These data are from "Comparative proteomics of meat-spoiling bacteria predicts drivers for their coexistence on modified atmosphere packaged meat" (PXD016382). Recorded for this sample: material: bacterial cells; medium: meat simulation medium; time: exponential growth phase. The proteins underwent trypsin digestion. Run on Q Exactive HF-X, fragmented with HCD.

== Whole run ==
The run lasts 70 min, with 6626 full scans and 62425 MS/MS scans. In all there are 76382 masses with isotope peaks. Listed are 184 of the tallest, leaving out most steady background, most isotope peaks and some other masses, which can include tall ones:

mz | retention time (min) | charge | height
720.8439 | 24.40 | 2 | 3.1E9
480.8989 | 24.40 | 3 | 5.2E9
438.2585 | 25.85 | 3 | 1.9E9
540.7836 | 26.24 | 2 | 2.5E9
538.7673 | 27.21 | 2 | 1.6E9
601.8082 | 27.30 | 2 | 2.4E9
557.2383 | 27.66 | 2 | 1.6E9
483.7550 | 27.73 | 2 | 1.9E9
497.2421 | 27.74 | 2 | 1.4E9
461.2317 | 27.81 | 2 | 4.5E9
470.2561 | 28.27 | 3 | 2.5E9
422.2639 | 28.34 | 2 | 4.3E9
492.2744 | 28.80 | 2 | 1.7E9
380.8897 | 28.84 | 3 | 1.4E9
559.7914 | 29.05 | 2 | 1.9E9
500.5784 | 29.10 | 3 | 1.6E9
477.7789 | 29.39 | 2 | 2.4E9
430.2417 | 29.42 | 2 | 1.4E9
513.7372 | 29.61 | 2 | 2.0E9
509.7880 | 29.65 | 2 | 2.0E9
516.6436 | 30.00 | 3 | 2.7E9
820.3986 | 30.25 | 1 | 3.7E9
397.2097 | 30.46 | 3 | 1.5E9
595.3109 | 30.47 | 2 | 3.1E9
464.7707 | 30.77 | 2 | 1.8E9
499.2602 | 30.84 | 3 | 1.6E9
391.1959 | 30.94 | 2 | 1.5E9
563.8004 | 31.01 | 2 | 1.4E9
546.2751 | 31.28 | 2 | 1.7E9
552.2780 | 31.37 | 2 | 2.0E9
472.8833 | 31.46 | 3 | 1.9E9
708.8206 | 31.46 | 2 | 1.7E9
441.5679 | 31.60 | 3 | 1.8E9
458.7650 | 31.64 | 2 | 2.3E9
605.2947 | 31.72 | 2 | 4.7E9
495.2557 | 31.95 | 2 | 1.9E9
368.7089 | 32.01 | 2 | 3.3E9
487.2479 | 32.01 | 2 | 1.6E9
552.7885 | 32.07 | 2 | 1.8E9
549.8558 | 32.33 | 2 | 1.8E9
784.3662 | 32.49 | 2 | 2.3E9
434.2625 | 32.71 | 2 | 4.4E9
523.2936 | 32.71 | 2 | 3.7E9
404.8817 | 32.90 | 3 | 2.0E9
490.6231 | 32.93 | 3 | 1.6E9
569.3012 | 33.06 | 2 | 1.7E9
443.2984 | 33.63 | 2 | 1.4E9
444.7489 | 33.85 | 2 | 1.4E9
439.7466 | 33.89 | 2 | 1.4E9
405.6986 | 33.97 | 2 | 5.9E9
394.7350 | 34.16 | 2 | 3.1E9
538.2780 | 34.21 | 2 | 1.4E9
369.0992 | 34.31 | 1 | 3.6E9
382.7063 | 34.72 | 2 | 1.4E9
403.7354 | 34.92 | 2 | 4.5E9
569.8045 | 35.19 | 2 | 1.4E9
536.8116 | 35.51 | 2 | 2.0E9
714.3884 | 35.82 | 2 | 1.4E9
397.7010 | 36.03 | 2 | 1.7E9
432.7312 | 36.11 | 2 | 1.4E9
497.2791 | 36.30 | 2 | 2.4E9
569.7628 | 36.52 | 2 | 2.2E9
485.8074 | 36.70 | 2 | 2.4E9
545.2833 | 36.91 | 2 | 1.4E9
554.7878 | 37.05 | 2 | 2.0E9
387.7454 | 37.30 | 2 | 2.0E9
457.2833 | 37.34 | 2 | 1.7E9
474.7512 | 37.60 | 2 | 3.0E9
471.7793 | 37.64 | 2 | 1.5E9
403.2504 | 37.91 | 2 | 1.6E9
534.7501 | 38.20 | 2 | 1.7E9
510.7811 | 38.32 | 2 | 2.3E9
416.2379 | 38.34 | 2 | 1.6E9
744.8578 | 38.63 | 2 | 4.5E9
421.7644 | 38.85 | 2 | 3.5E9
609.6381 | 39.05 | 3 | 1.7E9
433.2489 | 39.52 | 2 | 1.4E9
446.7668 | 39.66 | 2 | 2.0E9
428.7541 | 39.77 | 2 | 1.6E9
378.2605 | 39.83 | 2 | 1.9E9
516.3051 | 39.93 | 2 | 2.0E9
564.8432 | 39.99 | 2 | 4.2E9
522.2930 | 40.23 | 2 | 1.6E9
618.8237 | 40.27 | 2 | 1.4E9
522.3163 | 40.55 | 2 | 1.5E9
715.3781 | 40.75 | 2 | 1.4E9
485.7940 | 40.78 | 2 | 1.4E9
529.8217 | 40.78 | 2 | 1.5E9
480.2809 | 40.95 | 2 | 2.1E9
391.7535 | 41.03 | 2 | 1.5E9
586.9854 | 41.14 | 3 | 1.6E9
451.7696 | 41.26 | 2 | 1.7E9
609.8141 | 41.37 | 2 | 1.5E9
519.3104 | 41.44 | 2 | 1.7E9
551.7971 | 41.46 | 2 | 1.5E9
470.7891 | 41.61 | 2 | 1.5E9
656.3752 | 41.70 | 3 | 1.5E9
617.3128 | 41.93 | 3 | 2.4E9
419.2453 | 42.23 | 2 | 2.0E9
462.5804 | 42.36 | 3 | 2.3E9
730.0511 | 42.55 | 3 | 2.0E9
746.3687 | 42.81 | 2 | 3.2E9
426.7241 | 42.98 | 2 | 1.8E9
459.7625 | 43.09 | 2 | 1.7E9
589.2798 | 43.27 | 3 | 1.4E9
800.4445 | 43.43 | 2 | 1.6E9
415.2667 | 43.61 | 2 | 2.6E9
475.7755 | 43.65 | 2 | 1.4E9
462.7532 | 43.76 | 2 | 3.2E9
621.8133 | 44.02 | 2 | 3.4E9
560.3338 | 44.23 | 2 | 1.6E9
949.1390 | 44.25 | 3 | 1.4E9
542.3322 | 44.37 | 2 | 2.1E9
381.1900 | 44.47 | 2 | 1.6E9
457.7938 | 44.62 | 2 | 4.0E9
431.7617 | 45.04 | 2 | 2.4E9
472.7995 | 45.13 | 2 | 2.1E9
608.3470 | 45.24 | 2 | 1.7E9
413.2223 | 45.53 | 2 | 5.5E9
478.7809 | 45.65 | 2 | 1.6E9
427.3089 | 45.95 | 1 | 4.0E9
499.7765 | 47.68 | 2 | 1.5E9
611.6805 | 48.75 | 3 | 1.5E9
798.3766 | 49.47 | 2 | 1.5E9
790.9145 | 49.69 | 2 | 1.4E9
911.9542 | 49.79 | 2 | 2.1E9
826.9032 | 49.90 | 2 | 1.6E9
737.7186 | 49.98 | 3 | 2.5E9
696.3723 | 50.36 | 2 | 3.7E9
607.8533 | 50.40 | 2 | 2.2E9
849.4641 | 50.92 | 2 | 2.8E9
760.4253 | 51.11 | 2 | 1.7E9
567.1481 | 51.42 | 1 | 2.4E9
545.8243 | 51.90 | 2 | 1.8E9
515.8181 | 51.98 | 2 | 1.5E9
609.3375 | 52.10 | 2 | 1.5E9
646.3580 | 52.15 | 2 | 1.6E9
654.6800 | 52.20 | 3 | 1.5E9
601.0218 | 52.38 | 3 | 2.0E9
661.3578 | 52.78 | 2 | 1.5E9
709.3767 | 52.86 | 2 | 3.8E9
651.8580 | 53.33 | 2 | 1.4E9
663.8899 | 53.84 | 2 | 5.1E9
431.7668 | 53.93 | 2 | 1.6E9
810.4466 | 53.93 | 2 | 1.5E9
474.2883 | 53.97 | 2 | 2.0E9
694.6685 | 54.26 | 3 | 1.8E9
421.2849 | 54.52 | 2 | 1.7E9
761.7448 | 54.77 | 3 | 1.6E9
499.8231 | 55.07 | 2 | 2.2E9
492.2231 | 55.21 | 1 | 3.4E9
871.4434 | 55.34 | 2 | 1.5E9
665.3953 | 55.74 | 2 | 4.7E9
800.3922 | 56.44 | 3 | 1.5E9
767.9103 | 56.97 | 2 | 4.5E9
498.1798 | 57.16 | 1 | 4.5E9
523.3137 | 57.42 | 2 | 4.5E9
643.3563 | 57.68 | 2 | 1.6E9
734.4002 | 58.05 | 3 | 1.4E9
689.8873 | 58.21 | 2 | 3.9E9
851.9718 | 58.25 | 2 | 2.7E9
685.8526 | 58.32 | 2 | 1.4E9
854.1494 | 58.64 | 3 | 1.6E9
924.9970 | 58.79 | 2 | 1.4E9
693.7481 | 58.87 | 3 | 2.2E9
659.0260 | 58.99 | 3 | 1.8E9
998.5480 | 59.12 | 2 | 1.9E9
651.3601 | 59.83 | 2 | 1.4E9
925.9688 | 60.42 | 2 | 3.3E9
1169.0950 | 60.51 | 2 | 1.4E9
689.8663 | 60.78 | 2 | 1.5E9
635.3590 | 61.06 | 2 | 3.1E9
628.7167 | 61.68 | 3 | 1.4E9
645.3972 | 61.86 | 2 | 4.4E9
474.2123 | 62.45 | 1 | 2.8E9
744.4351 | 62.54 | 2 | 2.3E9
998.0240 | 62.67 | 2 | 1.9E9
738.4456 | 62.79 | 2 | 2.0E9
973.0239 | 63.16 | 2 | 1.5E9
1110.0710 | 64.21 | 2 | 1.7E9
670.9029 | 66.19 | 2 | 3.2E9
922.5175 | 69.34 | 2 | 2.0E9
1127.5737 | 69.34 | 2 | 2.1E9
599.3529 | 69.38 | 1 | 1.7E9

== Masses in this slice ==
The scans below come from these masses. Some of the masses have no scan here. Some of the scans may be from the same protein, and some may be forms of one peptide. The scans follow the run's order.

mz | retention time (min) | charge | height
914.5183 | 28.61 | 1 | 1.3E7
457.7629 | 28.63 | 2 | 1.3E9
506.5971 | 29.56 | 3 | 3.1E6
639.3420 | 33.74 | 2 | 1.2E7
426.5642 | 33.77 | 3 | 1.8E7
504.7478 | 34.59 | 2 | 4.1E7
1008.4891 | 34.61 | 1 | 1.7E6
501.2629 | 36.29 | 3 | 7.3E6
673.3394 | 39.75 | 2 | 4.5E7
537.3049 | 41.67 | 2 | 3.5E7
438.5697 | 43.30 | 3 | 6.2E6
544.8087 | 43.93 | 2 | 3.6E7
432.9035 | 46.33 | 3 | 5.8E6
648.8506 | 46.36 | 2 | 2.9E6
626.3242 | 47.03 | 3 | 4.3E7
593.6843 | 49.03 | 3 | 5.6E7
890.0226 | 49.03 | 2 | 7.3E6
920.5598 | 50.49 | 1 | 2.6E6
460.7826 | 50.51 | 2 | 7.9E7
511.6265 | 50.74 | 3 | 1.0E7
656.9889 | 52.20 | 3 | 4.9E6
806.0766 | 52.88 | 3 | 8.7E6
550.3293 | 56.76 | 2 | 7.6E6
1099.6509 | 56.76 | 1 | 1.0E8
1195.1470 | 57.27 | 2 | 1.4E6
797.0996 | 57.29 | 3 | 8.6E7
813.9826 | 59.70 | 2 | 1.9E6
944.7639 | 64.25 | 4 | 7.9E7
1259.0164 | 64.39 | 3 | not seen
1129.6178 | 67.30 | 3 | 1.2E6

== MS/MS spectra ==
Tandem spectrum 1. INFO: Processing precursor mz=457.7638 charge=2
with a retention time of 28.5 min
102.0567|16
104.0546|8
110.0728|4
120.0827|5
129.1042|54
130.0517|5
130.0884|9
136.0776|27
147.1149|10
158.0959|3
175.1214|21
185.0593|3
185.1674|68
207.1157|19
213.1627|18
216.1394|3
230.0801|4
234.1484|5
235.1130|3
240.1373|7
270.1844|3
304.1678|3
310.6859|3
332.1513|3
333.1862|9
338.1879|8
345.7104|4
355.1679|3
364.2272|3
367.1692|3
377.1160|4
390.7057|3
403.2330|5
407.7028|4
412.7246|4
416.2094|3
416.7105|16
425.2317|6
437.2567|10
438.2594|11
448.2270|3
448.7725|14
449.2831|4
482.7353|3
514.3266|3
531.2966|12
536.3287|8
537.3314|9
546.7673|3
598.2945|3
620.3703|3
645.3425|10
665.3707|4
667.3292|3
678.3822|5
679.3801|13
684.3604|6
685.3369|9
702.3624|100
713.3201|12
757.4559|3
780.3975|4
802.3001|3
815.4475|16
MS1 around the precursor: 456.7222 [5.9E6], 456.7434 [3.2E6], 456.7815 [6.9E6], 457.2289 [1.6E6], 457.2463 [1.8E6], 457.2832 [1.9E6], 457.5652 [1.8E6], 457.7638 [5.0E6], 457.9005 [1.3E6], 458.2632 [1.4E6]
Ions assigned: 175.1214 [y1], 304.1678 [y2], 403.2330 [y3], 531.2966 [y5], 645.3425 [y6], 702.3624 [y7], 815.4475 [y8], 213.1627 [b2], 270.1844 [b3], 158.0959 [y1-NH3], 685.3369 [y7-NH3], 185.1674 [a2], 102.0567 [immonium E]
Peptide matches:
* VLGNGAVER	99%

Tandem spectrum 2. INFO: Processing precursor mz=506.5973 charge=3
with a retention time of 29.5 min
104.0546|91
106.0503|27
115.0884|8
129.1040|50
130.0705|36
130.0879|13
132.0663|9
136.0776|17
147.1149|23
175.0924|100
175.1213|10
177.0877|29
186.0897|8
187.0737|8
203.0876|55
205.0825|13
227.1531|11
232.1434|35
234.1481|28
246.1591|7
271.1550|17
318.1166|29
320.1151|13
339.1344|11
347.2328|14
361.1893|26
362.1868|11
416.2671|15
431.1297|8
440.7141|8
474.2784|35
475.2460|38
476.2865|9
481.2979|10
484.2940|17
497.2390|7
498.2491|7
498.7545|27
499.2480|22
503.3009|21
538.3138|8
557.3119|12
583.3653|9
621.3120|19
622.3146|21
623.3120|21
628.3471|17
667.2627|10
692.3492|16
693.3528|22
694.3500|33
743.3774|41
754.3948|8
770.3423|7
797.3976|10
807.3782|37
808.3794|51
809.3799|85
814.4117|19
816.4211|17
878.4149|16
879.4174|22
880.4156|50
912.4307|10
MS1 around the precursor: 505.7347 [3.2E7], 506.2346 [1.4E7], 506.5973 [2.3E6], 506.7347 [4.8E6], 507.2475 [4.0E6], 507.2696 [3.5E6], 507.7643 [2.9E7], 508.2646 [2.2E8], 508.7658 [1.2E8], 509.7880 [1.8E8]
Ions assigned: 175.1213 [y1], 246.1591 [y2], 416.2671 [y4], 503.3009 [y5], 271.1550 [b2], 481.2979 [b4], 538.3138 [b5], 754.3948 [b7], 232.1434 [b4-H2O²⁺], 104.0546 [immonium M]
Peptide matches:
* RNPIGSENM[+15.9949]SGLAR	99%
Probable co-eluting peptide: MADAM[+15.9949]IEGR, 2+, precursor 505.23. Ions: 203.0876 [b2], 318.1166 [b3], 361.1893 [y3], 621.3120 [y5], 692.3492 [y6], 807.3782 [y7], 878.4149 [y8]

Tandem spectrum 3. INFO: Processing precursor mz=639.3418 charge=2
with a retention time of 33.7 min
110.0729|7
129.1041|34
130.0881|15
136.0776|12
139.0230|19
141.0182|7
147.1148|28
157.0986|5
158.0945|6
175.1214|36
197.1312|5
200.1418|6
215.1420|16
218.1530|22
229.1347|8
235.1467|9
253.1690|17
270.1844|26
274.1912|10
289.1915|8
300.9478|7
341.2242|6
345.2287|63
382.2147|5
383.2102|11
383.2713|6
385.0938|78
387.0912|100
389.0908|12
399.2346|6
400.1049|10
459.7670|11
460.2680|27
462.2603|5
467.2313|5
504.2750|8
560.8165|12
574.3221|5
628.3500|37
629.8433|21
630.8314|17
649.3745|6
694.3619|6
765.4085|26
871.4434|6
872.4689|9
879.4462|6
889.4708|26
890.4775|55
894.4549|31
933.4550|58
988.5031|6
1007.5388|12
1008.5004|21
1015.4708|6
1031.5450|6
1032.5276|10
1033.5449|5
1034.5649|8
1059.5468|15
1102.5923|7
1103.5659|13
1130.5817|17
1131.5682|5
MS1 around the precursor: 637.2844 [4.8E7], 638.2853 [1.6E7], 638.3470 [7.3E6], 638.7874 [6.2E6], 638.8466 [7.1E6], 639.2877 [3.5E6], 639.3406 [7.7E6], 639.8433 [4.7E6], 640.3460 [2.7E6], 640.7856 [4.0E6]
Ions assigned: 175.1214 [y1], 345.2287 [y3], 694.3619 [y6], 879.4462 [y8], 933.4550 [b8], 467.2313 [b8²⁺], 1032.5276 [b9], 1103.5659 [b10], 158.0945 [y1-NH3], 229.1347 [y2-NH3], 253.1690 [b2-NH3], 382.2147 [b3-NH3], 630.8314 [p-NH3²⁺]
Peptide matches:
* IRENASFDVAR	99%

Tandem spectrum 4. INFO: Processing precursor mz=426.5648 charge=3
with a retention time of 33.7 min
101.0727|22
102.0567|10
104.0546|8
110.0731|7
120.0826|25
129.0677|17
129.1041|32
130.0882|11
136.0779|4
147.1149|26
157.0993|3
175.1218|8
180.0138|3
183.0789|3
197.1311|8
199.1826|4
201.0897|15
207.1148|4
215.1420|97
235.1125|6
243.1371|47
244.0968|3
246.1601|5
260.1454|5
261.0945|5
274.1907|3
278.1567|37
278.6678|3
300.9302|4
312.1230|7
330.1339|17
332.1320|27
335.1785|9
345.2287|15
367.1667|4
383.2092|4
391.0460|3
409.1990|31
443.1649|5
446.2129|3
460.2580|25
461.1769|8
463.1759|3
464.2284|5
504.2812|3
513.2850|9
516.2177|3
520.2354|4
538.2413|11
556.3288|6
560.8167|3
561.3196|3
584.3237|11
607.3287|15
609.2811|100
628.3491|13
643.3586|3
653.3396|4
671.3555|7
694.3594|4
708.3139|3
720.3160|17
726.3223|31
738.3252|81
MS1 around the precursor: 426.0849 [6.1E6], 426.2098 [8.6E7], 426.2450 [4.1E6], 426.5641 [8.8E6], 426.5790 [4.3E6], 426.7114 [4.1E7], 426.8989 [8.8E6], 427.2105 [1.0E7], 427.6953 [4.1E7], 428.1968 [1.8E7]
The same neutral mass as scan 3, in a different charge state and at about the same time. The peaks in common include scan 3's y1, y3 and y6.
Ions assigned: 175.1218 [y1], 246.1601 [y2], 345.2287 [y3], 460.2580 [y4], 607.3287 [y5], 694.3594 [y6], 513.2850 [b4], 584.3237 [b5], 671.3555 [b6], 653.3396 [b6-H2O], 556.3288 [a5], 643.3586 [a6], 102.0567 [immonium E], 120.0826 [immonium F]
Peptide matches:
* IRENASFDVAR	90%

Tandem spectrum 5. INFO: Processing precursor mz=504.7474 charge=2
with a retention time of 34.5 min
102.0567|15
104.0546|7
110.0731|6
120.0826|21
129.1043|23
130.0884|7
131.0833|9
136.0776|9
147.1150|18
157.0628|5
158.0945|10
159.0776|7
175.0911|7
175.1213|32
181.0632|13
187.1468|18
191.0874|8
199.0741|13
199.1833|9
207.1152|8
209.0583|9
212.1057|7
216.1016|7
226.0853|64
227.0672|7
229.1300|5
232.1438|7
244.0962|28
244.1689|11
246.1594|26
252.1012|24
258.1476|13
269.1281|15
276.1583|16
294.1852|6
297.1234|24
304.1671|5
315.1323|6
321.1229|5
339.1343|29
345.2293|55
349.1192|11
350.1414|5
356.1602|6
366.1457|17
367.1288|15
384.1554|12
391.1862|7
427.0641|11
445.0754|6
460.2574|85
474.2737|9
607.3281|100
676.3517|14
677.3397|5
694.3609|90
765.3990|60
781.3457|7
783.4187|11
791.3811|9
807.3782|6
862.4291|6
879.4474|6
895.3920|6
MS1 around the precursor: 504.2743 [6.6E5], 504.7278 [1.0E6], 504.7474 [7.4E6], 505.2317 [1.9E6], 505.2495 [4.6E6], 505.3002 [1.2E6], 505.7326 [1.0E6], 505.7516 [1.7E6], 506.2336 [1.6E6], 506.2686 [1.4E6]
Compared with scan 3, the neutral mass is about 269.19 Da lighter. The peaks in common include that scan's y1, y3, y6 and y8.
Ions assigned: 175.1213 [y1], 246.1594 [y2], 345.2293 [y3], 460.2574 [y4], 607.3281 [y5], 304.1671 [y5²⁺], 694.3609 [y6], 765.3990 [y7], 879.4474 [y8], 244.0962 [b2], 315.1323 [b3], 158.0945 [y1-NH3], 229.1300 [y2-NH3], 676.3517 [y6-H2O], 677.3397 [y6-NH3], 226.0853 [b2-H2O], 227.0672 [b2-NH3], 297.1234 [b3-H2O], 384.1554 [b4-H2O], 102.0567 [a1], 216.1016 [a2], 131.0833 [AS-CO internal], 159.0776 [AS internal], 350.1414 [SFD internal], 120.0826 [immonium F]
Peptide matches:
* ENASFDVAR	99%

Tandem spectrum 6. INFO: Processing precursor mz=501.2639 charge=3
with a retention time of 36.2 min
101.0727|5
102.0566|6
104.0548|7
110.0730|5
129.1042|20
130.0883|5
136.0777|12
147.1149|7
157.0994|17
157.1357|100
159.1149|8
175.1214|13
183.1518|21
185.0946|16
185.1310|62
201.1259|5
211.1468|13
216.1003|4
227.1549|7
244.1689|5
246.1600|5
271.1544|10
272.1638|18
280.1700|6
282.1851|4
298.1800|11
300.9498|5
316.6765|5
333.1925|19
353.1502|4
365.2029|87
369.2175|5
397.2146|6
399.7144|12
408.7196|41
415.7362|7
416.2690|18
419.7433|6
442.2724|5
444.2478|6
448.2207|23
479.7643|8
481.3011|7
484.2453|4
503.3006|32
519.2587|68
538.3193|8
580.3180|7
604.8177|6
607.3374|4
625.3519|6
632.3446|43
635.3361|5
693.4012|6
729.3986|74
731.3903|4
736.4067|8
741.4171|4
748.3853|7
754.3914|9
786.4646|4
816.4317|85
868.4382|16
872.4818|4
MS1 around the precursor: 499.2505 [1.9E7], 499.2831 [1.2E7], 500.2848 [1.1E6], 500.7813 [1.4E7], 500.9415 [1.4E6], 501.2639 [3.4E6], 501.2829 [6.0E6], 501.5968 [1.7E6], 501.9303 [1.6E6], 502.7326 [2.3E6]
Compared with scan 2, the neutral mass is about 16.00 Da lighter. Shared peaks include that scan's b2, b4, b5, b7, y1, y2, y4 and y5.
Ions assigned: 175.1214 [y1], 246.1600 [y2], 416.2690 [y4], 503.3006 [y5], 748.3853 [y7], 271.1544 [b2], 136.0777 [b2²⁺], 481.3011 [b4], 538.3193 [b5], 625.3519 [b6], 754.3914 [b7], 868.4382 [b8], 607.3374 [b6-H2O], 102.0566 [immonium E], 104.0548 [immonium M]
Peptide matches:
* RNPIGSENMSGLAR	90%

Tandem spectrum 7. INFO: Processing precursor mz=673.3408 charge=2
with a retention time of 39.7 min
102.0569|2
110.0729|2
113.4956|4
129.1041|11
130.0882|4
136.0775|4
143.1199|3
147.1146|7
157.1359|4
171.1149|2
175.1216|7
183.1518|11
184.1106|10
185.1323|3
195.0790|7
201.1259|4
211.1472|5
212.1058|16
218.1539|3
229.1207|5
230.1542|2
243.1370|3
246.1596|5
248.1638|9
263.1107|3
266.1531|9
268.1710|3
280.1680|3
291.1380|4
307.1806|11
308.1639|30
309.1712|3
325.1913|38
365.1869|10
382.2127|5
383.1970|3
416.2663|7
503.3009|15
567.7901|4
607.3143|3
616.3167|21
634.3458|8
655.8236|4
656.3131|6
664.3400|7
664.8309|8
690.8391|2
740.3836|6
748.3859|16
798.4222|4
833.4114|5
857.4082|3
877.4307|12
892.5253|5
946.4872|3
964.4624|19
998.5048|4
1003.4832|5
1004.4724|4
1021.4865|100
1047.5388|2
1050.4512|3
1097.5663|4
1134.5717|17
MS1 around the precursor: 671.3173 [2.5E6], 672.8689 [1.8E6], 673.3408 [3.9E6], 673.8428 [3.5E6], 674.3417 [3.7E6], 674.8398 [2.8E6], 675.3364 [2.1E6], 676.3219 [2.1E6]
Against scan 6, the neutral mass is about 156.10 Da lighter. Recurring here: that scan's y1, y2, y4, y5 and y7. Shifted by that mass: that scan's b4 to 325.1913 (b3 here), b5 to 382.2127 (b4 here).
Ions assigned: 175.1216 [y1], 246.1596 [y2], 416.2663 [y4], 503.3009 [y5], 634.3458 [y6], 748.3859 [y7], 877.4307 [y8], 964.4624 [y9], 1021.4865 [y10], 1134.5717 [y11], 567.7901 [y11²⁺], 616.3167 [y12²⁺], 212.1058 [b2], 325.1913 [b3], 382.2127 [b4], 1003.4832 [y10-H2O], 607.3143 [y12-H2O²⁺], 195.0790 [b2-NH3], 307.1806 [b3-H2O], 308.1639 [b3-NH3], 365.1869 [b4-NH3], 184.1106 [a2], 664.3400 [p-H2O²⁺], 664.8309 [p-NH3²⁺], 143.1199 [IG-CO internal], 157.1359 [LA-CO internal], 171.1149 [IG internal], 183.1518 [PI-CO internal], 185.1323 [LA internal], 211.1472 [PI internal], 268.1710 [PIG internal], 102.0569 [immonium E]
Peptide matches:
* NPIGSENMSGLAR	99%

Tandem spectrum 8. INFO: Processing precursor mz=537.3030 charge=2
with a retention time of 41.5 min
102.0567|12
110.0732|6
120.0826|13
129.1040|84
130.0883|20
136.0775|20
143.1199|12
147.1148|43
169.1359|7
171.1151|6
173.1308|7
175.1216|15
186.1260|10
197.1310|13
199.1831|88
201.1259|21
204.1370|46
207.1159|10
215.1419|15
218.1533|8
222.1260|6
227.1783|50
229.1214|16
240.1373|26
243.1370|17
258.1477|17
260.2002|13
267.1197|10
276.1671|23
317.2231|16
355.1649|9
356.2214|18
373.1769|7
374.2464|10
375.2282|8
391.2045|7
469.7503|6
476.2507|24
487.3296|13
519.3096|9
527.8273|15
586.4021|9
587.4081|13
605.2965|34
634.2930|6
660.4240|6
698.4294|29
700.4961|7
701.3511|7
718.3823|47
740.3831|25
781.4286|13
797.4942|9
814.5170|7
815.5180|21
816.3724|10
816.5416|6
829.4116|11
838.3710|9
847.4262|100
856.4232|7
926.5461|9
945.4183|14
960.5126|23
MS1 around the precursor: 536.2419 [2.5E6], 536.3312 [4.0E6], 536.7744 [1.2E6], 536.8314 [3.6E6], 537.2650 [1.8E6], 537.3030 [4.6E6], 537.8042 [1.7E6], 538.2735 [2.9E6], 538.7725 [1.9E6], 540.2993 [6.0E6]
Ions assigned: 175.1216 [y1], 276.1671 [y2], 476.2507 [y4], 605.2965 [y5], 718.3823 [y6], 847.4262 [y7], 960.5126 [y8], 227.1783 [b2], 356.2214 [b3], 701.3511 [y6-NH3], 829.4116 [y7-H2O], 199.1831 [a2], 102.0567 [immonium E]
Peptide matches:
* ILEIEAETR	99%

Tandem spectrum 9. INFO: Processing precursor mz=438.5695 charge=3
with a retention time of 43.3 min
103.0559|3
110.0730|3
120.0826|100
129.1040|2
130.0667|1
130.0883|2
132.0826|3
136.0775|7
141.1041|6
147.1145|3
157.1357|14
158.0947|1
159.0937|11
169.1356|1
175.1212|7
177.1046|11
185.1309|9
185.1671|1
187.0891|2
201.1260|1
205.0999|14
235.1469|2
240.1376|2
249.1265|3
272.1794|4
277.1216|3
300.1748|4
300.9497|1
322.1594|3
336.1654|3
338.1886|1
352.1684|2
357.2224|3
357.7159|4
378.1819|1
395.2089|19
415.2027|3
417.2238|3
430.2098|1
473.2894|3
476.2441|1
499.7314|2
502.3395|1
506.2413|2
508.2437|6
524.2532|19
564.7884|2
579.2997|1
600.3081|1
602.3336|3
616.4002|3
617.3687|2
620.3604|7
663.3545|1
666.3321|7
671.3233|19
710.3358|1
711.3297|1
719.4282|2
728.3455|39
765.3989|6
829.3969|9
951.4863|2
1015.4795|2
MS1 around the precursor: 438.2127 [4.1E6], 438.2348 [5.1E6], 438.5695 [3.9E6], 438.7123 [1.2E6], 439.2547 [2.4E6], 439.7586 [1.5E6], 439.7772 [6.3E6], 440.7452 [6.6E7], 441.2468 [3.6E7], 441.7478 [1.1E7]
Ions assigned: 175.1212 [y1], 579.2997 [y4], 666.3321 [y5], 829.3969 [y6], 415.2027 [y6²⁺], 1015.4795 [y7], 508.2437 [y7²⁺], 564.7884 [y8²⁺], 600.3081 [y9²⁺], 185.1309 [b2], 158.0947 [y1-NH3], 602.3336 [y5-CH4SO], 765.3989 [y6-CH4SO], 951.4863 [y7-CH4SO], 476.2441 [y7-CH4SO²⁺], 499.7314 [y7-NH3²⁺], 157.1357 [a2], 136.0775 [immonium Y], 159.0937 [immonium W]
Peptide matches:
* LALWYSEM[+15.9949]KR via the M+1 peak	99%

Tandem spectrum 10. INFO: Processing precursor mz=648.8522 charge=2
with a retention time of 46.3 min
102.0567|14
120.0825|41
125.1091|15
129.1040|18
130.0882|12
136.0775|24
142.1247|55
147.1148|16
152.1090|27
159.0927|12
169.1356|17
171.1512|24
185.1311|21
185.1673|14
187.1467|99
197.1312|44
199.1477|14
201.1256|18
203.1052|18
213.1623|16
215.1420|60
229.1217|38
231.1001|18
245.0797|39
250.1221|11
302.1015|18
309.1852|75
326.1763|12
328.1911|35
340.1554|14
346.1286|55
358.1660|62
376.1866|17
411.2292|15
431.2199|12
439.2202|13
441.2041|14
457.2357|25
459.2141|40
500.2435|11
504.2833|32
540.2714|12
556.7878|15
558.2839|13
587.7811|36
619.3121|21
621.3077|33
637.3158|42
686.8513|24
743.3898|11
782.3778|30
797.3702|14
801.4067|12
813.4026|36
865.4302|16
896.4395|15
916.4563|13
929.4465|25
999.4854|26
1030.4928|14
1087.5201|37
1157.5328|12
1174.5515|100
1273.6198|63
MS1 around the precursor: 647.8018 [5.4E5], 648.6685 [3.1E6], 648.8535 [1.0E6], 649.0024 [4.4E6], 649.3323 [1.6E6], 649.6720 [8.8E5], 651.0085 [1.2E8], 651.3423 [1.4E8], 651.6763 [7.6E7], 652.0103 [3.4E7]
Ions assigned: 813.4026 [y6], 999.4854 [y7], 500.2435 [y7²⁺], 556.7878 [y8²⁺], 185.1311 [b2], 102.0567 [immonium E], 136.0775 [immonium Y], 159.0927 [immonium W]
Peptide matches:
* LALWYSEMKR	90%
Probable co-eluting peptide: LTEDLVVSGTFYDKNDK, 3+, precursor 648.67. Ions: 147.1148 [y1], 215.1420 [b2], 376.1866 [y3], 459.2141 [b4], 504.2833 [y4], 619.3121 [y5], 782.3778 [y6], 929.4465 [y7], 1030.4928 [y8], 1087.5201 [y9], 1174.5515 [y10], 1273.6198 [y11]

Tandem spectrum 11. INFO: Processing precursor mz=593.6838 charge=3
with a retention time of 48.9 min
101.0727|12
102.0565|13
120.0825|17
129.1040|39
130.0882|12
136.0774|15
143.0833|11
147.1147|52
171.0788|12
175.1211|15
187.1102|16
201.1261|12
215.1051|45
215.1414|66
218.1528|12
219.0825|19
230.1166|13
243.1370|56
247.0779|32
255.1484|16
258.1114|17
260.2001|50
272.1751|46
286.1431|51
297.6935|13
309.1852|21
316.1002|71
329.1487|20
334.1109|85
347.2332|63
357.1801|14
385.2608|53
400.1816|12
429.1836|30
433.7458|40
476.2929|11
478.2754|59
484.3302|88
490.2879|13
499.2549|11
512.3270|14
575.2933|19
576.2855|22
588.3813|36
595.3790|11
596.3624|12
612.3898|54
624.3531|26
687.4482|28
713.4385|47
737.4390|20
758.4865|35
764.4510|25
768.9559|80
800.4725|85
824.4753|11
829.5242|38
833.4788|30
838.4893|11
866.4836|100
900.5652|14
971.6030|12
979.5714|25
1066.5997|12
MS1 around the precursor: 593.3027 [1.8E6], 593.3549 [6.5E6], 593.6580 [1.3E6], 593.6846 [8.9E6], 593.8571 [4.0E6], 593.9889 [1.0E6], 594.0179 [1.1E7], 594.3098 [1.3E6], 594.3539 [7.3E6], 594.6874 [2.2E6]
Ions assigned: 175.1211 [y1], 272.1751 [y2], 385.2608 [y3], 484.3302 [y4], 612.3898 [y5], 713.4385 [y6], 800.4725 [y7], 768.9559 [y13²⁺], 833.4788 [y14²⁺], 243.1370 [b2], 512.3270 [b4], 737.4390 [b6], 866.4836 [b7], 433.7458 [b7²⁺], 979.5714 [b8], 490.2879 [b8²⁺], 1066.5997 [b9], 255.1484 [y2-NH3], 824.4753 [y14-H2O²⁺], 215.1414 [a2], 838.4893 [a7], 201.1261 [IS internal], 230.1166 [TQ internal], 258.1114 [QE internal], 101.0727 [immonium Q], 102.0565 [immonium E]
Peptide matches:
* LEIRPQEISTQVLPR	99%
Probable co-eluting peptide: VDAAAAVGTLVAK, 2+, precursor 593.35. Ions: 147.1147 [y1], 215.1051 [b2], 218.1528 [y2], 286.1431 [b3], 357.1801 [b4], 499.2549 [b6], 588.3813 [y6], 687.4482 [y7], 758.4865 [y8], 829.5242 [y9], 900.5652 [y10], 971.6030 [y11]

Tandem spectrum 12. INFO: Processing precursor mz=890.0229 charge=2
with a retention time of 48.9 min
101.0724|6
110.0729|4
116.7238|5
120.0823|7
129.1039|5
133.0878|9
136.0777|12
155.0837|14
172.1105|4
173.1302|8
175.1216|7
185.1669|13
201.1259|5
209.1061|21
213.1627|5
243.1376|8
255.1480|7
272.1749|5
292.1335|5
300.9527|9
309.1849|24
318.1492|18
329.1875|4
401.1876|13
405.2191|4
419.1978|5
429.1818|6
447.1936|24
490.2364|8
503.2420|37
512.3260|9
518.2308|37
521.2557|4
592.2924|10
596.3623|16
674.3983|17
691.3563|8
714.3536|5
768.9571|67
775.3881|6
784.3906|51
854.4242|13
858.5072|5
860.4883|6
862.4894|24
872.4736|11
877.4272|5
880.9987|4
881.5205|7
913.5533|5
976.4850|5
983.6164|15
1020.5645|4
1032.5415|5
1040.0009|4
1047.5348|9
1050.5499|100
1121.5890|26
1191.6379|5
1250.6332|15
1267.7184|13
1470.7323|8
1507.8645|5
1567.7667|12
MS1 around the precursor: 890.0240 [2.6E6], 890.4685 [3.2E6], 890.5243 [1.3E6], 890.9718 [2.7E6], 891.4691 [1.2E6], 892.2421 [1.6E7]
Same neutral mass as scan 11, at another charge and at about the same time. Shared peaks include scan 11's b2, b4, y1, y2 and y13²⁺.
Ions assigned: 175.1216 [y1], 272.1749 [y2], 913.5533 [y8], 1267.7184 [y11], 768.9571 [y13²⁺], 243.1376 [b2], 512.3260 [b4], 1507.8645 [b13], 255.1480 [y2-NH3], 101.0724 [immonium Q]
Peptide matches:
* LEIRPQEISTQVLPR	90%

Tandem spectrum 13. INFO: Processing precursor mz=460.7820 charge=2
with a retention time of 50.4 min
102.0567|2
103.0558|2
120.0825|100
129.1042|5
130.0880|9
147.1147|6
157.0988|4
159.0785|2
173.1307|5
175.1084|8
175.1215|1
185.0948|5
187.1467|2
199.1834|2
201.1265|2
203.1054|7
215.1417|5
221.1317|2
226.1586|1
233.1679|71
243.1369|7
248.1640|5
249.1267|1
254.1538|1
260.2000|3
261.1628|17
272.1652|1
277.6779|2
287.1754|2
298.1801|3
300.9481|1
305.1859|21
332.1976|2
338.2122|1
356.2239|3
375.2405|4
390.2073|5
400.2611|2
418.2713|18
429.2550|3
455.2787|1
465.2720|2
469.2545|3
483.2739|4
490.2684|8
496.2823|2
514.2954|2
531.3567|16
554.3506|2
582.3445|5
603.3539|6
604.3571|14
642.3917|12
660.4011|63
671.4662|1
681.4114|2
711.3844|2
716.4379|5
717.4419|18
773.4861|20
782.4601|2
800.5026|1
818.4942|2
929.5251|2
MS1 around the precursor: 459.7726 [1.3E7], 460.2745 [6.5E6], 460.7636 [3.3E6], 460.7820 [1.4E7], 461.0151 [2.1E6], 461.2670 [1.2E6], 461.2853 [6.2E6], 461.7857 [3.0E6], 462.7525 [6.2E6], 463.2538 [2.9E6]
Ions assigned: 147.1147 [y1], 248.1640 [y2], 305.1859 [y3], 418.2713 [y4], 531.3567 [y5], 660.4011 [y6], 773.4861 [y7], 261.1628 [b2], 390.2073 [b3], 129.1042 [y1-H2O], 130.0880 [y1-NH3], 287.1754 [y3-H2O], 400.2611 [y4-H2O], 201.1265 [y4-NH3²⁺], 642.3917 [y6-H2O], 233.1679 [a2], 159.0785 [GT internal], 215.1417 [LE-CO internal], 243.1369 [LE internal], 254.1538 [IGT-H2O internal], 272.1652 [IGT internal], 338.2122 [LEI-H2O internal], 356.2239 [LEI internal], 102.0567 [immonium E], 120.0825 [immonium F]
Peptide matches:
* FLEIIGTK	99%
Probable co-eluting peptide: TTLLDSLR, 2+, precursor 459.77. Ions: 175.1215 [y1], 203.1054 [b2], 375.2405 [y3], 490.2684 [y4], 603.3539 [y5], 716.4379 [y6]

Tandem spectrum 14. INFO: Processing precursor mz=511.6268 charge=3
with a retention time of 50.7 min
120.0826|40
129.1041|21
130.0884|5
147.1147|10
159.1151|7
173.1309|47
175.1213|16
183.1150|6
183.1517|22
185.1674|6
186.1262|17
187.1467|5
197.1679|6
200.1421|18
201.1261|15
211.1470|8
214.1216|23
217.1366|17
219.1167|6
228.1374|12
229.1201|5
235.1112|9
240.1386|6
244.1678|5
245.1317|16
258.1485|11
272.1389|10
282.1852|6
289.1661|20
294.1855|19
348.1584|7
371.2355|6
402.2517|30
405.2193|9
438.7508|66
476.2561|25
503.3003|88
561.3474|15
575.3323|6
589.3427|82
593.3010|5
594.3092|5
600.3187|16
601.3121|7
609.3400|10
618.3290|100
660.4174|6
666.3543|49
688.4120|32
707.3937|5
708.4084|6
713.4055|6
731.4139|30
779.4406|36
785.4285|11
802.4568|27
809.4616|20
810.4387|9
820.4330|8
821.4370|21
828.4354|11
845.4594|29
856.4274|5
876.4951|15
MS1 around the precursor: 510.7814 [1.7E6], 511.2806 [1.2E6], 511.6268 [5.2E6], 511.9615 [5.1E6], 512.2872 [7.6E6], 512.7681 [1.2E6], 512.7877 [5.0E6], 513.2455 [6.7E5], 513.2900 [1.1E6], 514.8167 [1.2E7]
Ions assigned: 175.1213 [y1], 289.1661 [y2], 402.2517 [y3], 503.3003 [y4], 618.3290 [y5], 731.4139 [y6], 845.4594 [y7], 258.1485 [b2], 405.2193 [b3], 476.2561 [b4], 589.3427 [b5], 688.4120 [b6], 802.4568 [b7], 272.1389 [y2-NH3], 600.3187 [y5-H2O], 713.4055 [y6-H2O], 828.4354 [y7-NH3], 240.1386 [b2-H2O], 785.4285 [b7-NH3], 561.3474 [a5], 660.4174 [a6], 186.1262 [VN-CO internal], 200.1421 [NL-CO internal], 201.1261 [LD-CO internal], 214.1216 [VN internal], 219.1167 [FA internal], 228.1374 [NL internal], 229.1201 [LD internal], 348.1584 [EFA internal], 120.0826 [immonium F]
Peptide matches:
* KEFAIVNLDTLNR	99%

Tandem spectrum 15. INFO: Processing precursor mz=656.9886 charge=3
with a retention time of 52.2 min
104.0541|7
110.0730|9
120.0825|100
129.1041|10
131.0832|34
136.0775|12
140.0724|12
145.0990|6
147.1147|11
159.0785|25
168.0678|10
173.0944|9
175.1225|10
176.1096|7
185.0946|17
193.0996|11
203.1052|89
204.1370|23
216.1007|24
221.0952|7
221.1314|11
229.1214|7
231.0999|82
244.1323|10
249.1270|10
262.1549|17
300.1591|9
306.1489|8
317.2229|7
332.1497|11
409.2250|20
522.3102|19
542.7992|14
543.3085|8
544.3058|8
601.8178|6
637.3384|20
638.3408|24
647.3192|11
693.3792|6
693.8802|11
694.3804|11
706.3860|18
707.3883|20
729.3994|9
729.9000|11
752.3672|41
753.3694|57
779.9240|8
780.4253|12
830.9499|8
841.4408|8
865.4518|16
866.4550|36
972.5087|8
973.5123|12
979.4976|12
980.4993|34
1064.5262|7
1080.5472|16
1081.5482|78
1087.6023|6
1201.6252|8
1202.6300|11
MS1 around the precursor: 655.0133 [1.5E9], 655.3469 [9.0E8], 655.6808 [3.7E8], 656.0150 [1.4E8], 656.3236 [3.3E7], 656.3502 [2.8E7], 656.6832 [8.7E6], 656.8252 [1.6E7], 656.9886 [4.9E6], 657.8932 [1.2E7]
Ions assigned: 841.4408 [y6], 221.0952 [b2], 193.0996 [a2], 104.0541 [immonium M], 110.0730 [immonium H], 136.0775 [immonium Y]
Peptide matches:
* GYMVTAYENVTLWHER	60%

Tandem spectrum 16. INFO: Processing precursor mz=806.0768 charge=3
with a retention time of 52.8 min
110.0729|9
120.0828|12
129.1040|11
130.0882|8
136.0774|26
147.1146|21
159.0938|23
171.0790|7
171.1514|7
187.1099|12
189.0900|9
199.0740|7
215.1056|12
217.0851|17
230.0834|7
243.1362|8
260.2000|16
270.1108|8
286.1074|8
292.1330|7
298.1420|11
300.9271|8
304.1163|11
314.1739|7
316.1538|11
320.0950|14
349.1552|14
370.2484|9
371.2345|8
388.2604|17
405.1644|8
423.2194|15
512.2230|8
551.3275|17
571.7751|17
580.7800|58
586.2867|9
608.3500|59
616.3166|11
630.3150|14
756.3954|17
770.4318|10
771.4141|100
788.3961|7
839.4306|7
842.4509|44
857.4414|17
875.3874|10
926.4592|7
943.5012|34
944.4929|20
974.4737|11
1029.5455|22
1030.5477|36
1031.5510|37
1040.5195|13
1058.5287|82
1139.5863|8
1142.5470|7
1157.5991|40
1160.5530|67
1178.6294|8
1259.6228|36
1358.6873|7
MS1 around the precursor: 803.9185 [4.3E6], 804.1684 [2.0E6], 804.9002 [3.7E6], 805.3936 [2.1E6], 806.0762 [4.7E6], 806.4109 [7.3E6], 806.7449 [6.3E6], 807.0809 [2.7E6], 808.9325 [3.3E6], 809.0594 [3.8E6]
Ions assigned: 147.1146 [y1], 260.2000 [y2], 388.2604 [y3], 551.3275 [y4], 608.3500 [y5], 771.4141 [y6], 842.4509 [y7], 943.5012 [y8], 1058.5287 [y9], 1157.5991 [y10], 423.2194 [b3], 586.2867 [b4], 756.3954 [b6], 857.4414 [b7], 1160.5530 [b10], 580.7800 [b10²⁺], 1259.6228 [b11], 630.3150 [b11²⁺], 1358.6873 [b12], 129.1040 [y1-H2O], 130.0882 [y1-NH3], 370.2484 [y3-H2O], 371.2345 [y3-NH3], 1040.5195 [y9-H2O], 1139.5863 [y10-H2O], 839.4306 [b7-H2O], 926.4592 [b8-H2O], 1142.5470 [b10-H2O], 571.7751 [b10-H2O²⁺], 171.0790 [TS-H2O internal], 187.1099 [DV-CO internal], 189.0900 [TS internal], 199.0740 [TD-H2O internal], 215.1056 [DV internal], 217.0851 [TD internal], 286.1074 [STD-H2O internal], 292.1330 [YQ internal], 298.1420 [TDV-H2O internal], 304.1163 [STD internal], 314.1739 [DVV internal], 316.1538 [TDV internal], 349.1552 [GYQ internal], 405.1644 [TSTD internal], 512.2230 [YGYQ internal], 110.0729 [immonium H], 136.0774 [immonium Y], 159.0938 [immonium W]
Peptide matches:
* WVHYGLTSTDVVDTAYGYQLK	99%

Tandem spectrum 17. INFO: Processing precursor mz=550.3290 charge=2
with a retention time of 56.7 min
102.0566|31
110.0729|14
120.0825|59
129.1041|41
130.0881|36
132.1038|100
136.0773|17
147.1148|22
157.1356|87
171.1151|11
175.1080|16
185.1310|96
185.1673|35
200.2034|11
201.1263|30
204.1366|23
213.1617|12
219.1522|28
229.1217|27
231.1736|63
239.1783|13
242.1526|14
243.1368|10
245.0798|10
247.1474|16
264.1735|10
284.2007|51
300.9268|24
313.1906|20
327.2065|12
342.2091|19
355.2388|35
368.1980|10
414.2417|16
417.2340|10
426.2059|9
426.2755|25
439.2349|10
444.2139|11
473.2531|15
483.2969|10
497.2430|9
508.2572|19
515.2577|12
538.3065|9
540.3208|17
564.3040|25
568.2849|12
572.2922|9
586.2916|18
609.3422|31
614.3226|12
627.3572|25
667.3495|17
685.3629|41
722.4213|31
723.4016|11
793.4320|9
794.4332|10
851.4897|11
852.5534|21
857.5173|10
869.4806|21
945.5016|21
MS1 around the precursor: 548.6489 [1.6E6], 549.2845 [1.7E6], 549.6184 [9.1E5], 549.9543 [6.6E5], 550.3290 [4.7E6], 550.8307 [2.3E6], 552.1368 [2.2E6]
Ions assigned: 132.1038 [y1], 231.1736 [y2], 185.1310 [b2], 284.2007 [b3], 355.2388 [b4], 426.2755 [b5], 483.2969 [b6], 540.3208 [b7], 627.3572 [b8], 869.4806 [b10], 213.1617 [y2-H2O], 342.2091 [y3-H2O], 609.3422 [b8-H2O], 157.1356 [a2], 171.1151 [VA internal], 201.1263 [SI internal], 229.1217 [EV internal], 242.1526 [VAA internal], 243.1368 [IE internal], 102.0566 [immonium E]
Peptide matches:
* AIVAAGGSIEVI	99%

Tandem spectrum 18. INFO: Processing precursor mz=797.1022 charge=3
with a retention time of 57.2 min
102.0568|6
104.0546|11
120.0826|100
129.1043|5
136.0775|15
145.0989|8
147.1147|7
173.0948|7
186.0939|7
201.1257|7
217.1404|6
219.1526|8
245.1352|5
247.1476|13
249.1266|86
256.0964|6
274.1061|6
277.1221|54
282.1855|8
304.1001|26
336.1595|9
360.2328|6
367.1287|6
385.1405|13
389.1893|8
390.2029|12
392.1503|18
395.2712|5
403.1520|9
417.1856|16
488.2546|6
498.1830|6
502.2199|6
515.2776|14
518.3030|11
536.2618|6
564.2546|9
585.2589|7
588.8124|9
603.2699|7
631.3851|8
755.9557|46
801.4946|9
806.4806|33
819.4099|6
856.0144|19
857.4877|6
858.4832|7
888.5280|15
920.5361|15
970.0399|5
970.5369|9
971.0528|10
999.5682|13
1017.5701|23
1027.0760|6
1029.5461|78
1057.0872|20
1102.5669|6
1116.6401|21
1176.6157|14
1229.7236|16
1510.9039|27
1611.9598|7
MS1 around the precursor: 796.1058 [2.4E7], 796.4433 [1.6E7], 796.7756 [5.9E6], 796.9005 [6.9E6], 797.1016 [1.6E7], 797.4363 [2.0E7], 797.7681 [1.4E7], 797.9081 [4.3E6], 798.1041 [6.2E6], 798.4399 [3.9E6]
Ions assigned: 147.1147 [y1], 390.2029 [y3], 518.3030 [y4], 631.3851 [y5], 801.4946 [y7], 888.5280 [y8], 1017.5701 [y9], 1116.6401 [y10], 1229.7236 [y11], 1510.9039 [y14], 755.9557 [y14²⁺], 1611.9598 [y15], 806.4806 [y15²⁺], 856.0144 [y16²⁺], 920.5361 [y17²⁺], 971.0528 [y18²⁺], 999.5682 [y19²⁺], 1057.0872 [y20²⁺], 277.1221 [b2], 392.1503 [b3], 129.1043 [y1-H2O], 249.1266 [a2], 201.1257 [VT internal], 256.0964 [DGT-H2O internal], 274.1061 [DGT internal], 282.1855 [PAL internal], 395.2712 [PALL internal], 403.1520 [EDGT internal], 102.0568 [immonium E], 120.0826 [immonium F]
Peptide matches:
* FEDGTEVTPALLVESGIIKNEK	99%
Probable co-eluting peptide: GDMLFPIDQVASSGR, 2+, precursor 796.90. Ions: 304.1001 [b3], 417.1856 [b4], 564.2546 [b5], 819.4099 [y8], 1029.5461 [y10], 1176.6157 [y11]

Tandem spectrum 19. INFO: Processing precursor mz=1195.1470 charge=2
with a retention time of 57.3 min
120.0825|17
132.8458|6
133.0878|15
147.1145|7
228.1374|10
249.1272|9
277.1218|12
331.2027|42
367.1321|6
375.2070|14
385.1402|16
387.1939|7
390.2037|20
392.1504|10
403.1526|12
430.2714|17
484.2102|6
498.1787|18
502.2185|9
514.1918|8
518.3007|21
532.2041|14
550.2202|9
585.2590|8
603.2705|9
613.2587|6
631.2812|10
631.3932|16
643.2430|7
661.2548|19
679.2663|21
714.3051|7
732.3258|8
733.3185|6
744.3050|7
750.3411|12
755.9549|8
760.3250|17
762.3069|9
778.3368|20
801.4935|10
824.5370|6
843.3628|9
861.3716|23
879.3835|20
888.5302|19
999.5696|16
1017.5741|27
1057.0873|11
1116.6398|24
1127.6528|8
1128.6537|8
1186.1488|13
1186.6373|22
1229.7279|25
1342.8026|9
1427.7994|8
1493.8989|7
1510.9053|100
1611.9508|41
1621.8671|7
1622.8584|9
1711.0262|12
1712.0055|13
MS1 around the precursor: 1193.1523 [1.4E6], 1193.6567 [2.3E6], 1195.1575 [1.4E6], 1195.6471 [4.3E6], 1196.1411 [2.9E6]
The same neutral mass as scan 18, in a different charge state and at about the same time. The peaks in common include scan 18's y9, y10, y11, y14, y14²⁺, y15, y19²⁺ and y20²⁺.
Ions assigned: 147.1145 [y1], 390.2037 [y3], 518.3007 [y4], 801.4935 [y7], 888.5302 [y8], 1017.5741 [y9], 1116.6398 [y10], 1229.7279 [y11], 1342.8026 [y12], 1510.9053 [y14], 755.9549 [y14²⁺], 1611.9508 [y15], 1711.0262 [y16], 999.5696 [y19²⁺], 1057.0873 [y20²⁺], 277.1218 [b2], 392.1504 [b3], 550.2202 [b5], 679.2663 [b6], 778.3368 [b7], 879.3835 [b8], 661.2548 [b6-H2O], 760.3250 [b7-H2O], 861.3716 [b8-H2O], 249.1272 [a2], 750.3411 [a7], 1186.1488 [p-H2O²⁺], 1186.6373 [p-NH3²⁺], 387.1939 [GTEV internal], 403.1526 [EDGT internal], 120.0825 [immonium F]
Peptide matches:
* FEDGTEVTPALLVESGIIKNEK	99%
Probable co-eluting peptide: NIFMAADQAAEVSDTPVVVVPSK, 2+, precursor 1194.62. Ions: 228.1374 [b2], 331.2027 [y3], 375.2070 [b3], 430.2714 [y4], 824.5370 [y8], 1127.6528 [y11]

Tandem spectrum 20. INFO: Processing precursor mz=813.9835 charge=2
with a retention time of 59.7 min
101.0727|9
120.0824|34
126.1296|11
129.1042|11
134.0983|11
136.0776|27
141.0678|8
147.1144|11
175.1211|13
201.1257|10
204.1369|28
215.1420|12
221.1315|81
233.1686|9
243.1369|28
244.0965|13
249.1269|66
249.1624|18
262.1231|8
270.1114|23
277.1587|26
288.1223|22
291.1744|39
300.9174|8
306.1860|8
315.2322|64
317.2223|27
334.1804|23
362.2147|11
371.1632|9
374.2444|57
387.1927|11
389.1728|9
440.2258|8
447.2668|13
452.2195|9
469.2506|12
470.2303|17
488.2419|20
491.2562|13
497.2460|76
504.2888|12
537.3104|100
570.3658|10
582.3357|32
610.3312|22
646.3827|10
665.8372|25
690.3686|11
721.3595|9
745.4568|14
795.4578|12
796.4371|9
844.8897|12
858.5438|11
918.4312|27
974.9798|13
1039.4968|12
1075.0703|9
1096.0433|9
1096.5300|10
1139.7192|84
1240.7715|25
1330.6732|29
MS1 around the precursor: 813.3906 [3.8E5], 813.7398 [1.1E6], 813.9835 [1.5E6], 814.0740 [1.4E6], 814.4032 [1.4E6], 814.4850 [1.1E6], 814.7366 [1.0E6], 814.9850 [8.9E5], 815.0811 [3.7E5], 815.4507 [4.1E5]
Ions assigned: 147.1144 [y1], 646.3827 [y6], 745.4568 [y7], 858.5438 [y8], 1139.7192 [y11], 570.3658 [y11²⁺], 1240.7715 [y12], 288.1223 [b3], 387.1927 [b4], 488.2419 [b5], 129.1042 [y1-H2O], 141.0678 [b2-H2O], 270.1114 [b3-H2O], 470.2303 [b5-H2O]
Peptide matches:
* GTEVTPALLVESGIIK	90%

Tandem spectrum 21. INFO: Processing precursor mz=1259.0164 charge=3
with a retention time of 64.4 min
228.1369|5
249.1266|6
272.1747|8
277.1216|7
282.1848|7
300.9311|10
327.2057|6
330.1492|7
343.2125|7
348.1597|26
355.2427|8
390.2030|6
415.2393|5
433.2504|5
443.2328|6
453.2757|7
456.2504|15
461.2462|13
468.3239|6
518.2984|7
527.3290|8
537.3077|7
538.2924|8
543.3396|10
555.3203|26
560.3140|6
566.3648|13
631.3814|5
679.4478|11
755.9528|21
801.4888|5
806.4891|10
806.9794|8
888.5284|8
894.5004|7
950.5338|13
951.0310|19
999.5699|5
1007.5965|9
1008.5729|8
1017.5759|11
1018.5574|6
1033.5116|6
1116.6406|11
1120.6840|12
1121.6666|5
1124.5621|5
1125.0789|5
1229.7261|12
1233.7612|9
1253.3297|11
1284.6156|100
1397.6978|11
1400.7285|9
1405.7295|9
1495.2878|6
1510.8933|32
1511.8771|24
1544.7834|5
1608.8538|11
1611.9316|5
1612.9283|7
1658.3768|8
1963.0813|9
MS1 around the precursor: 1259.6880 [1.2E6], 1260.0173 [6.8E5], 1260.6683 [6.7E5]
Relative to scan 18, this peptide measures about 1385.74 Da heavier. The peaks in common include that scan's y9, y10, y11, y14, y14²⁺, y15, y15²⁺ and y19²⁺.
Ions assigned: 390.2030 [y3], 518.2984 [y4], 631.3814 [y5], 801.4888 [y7], 888.5284 [y8], 1017.5759 [y9], 1116.6406 [y10], 1229.7261 [y11], 1510.8933 [y14], 755.9528 [y14²⁺], 1611.9316 [y15], 806.4891 [y15²⁺], 999.5699 [y19²⁺], 277.1216 [b2], 348.1597 [b3], 461.2462 [b4], 560.3140 [b5], 330.1492 [b3-H2O], 443.2328 [b4-H2O], 1124.5621 [b20-NH3²⁺], 249.1266 [a2], 433.2504 [a4], 1253.3297 [p-NH3³⁺], 282.1848 [PAL internal], 327.2057 [IVN internal], 1612.9283 [y15 M+1]
Peptide matches:
* EFAIVNLDTLNRFEDGTEVTPALLVESGIIKNEK	90%
Probable co-eluting peptide: EVLNVPELILIPC[+57.0215]GNGDEIVAPR, 2+, precursor 1259.19. Ions: 272.1747 [y2], 343.2125 [y3], 456.2504 [b4], 555.3203 [b5], 894.5004 [b8], 1233.7612 [b11], 1284.6156 [y12], 1397.6978 [y13]

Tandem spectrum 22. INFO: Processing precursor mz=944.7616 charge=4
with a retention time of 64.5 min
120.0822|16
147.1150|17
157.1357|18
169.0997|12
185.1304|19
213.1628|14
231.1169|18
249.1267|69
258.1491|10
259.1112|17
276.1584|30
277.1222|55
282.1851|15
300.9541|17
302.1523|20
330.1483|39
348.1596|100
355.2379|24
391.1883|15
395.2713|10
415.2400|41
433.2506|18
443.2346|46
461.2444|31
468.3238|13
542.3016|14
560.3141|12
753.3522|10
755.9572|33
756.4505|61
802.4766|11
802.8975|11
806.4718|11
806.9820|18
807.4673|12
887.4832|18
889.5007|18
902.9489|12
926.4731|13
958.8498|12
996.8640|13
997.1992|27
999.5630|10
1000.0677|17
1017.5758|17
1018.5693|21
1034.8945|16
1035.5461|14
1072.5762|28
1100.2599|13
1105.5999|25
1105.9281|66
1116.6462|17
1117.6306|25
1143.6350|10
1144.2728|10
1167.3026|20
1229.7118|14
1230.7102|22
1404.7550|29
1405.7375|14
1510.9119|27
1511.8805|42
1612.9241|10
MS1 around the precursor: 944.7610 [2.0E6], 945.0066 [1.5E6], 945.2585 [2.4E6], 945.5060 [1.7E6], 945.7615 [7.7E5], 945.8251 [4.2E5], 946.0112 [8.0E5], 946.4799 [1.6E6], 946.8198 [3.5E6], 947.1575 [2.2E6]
Against scan 21, the neutral mass is about 0.99 Da heavier. Recurring here: scan 21's b2, b3, b4 and b5. Moved by the same mass: scan 21's y3 to 391.1883, y7 to 802.4766, y8 to 889.5007, y9 to 1018.5693, y10 to 1117.6306.
Ions assigned: 147.1150 [y1], 276.1584 [y2], 391.1883 [y3], 802.4766 [y7], 889.5007 [y8], 1018.5693 [y9], 1117.6306 [y10], 1230.7102 [y11], 1511.8805 [y14], 756.4505 [y14²⁺], 1612.9241 [y15], 806.9820 [y15²⁺], 1000.0677 [y19²⁺], 887.4832 [y24³⁺], 958.8498 [y26³⁺], 997.1992 [y27³⁺], 1034.8945 [y28³⁺], 1105.9281 [y30³⁺], 1143.6350 [y31³⁺], 1167.3026 [y32³⁺], 277.1222 [b2], 348.1596 [b3], 461.2444 [b4], 560.3141 [b5], 258.1491 [y2-H2O], 259.1112 [b2-H2O], 330.1483 [b3-H2O], 443.2346 [b4-H2O], 542.3016 [b5-H2O], 249.1267 [a2], 433.2506 [a4], 157.1357 [AI-CO internal], 169.0997 [PA internal], 185.1304 [AI internal], 213.1628 [IV internal], 282.1851 [PAL internal], 395.2713 [PALL internal], 120.0822 [immonium F]
Peptide matches:
* EFAIVNLDTLNRFEDGTEVTPALLVESGIIKN[+0.9840]EK	99%

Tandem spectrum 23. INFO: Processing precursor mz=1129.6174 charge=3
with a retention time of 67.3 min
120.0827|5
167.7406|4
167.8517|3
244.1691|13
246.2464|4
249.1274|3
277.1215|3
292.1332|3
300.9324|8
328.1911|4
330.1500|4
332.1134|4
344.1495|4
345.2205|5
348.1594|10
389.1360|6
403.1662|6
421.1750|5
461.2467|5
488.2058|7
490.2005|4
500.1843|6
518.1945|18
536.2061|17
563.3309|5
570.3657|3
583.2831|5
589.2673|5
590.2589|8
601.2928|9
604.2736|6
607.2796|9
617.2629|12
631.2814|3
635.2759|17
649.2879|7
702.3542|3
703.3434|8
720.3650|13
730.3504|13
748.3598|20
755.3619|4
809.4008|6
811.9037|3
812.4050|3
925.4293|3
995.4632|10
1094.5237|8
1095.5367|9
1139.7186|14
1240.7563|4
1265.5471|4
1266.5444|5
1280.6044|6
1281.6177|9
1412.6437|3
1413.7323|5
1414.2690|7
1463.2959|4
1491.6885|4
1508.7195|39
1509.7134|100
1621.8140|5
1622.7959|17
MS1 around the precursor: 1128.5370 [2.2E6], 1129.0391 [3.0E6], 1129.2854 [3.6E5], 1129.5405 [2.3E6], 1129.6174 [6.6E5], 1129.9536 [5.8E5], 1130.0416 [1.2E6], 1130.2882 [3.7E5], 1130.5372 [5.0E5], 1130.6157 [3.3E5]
Ions assigned: 1139.7186 [y11], 570.3657 [y11²⁺], 1240.7563 [y12], 1414.2690 [y26²⁺], 277.1215 [b2], 348.1594 [b3], 461.2467 [b4], 330.1500 [b3-H2O], 249.1274 [a2], 120.0827 [immonium F]
Peptide matches:
* EFAIVN[-17.0265]LDTLNRFEDGTEVTPALLVESGIIK	15%
* EFAIVNLDTLN[-17.0265]RFEDGTEVTPALLVESGIIK	15%
Positional isomers that this scan does not fully resolve.

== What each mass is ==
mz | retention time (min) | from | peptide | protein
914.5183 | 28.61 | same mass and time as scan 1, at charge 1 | VLGNGAVER | rplO
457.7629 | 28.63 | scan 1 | VLGNGAVER | rplO
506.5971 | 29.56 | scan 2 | RNPIGSENM[+15.9949]SGLAR | purB
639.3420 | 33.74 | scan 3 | IRENASFDVAR | purB
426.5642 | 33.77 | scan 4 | IRENASFDVAR | purB
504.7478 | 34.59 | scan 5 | ENASFDVAR | purB
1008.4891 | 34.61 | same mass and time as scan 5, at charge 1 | ENASFDVAR | purB
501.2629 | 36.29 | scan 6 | RNPIGSENMSGLAR | purB
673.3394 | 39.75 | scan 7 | NPIGSENMSGLAR | purB
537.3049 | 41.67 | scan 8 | ILEIEAETR | purB
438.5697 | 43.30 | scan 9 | LALWYSEM[+15.9949]KR via the M+1 peak | purB
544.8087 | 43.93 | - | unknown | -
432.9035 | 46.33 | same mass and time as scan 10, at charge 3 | LALWYSEMKR | purB
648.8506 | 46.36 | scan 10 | LALWYSEMKR | purB
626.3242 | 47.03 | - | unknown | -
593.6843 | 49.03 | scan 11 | LEIRPQEISTQVLPR | purB
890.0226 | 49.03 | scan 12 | LEIRPQEISTQVLPR | purB
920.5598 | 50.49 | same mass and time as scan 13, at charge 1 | FLEIIGTK | purB
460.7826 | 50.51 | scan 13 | FLEIIGTK | purB
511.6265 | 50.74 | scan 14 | KEFAIVNLDTLNR | rplO
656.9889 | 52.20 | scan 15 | GYMVTAYENVTLWHER (uncertain) | purB, if the peptide is right
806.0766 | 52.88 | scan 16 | WVHYGLTSTDVVDTAYGYQLK | purB
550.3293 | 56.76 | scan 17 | AIVAAGGSIEVI | rplO
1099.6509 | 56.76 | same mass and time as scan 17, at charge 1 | AIVAAGGSIEVI | rplO
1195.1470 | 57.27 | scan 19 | FEDGTEVTPALLVESGIIKNEK | rplO
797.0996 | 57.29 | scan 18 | FEDGTEVTPALLVESGIIKNEK | rplO
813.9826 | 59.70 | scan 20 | GTEVTPALLVESGIIK | rplO
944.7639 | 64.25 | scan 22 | EFAIVNLDTLNRFEDGTEVTPALLVESGIIKN[+0.9840]EK | rplO
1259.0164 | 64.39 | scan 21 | EFAIVNLDTLNRFEDGTEVTPALLVESGIIKNEK | rplO
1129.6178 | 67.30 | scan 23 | EFAIVN[-17.0265]LDTLNRFEDGTEVTPALLVESGIIK (only a guess) | rplO, if the peptide is right

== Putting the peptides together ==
- Scans 1, 14, 17, 18, 19, 20, 21 and 22: 6 peptides of Large ribosomal subunit protein uL15 (rplO, A0AAW9K873). These scans cover residues 72-106, 111-119 and 135-146 of its 146 residues. Scan 23 may belong here too.
- Scans 2, 3, 4, 5, 6, 7, 8, 9, 10, 11, 12, 13 and 16: 9 peptides of Adenylosuccinate lyase (purB, A0AAW9K0A9). These scans cover residues 48-67, 87-107, 120-127, 154-163, 202-216 and 269-282 of its 432 residues. Scan 15 may belong here too.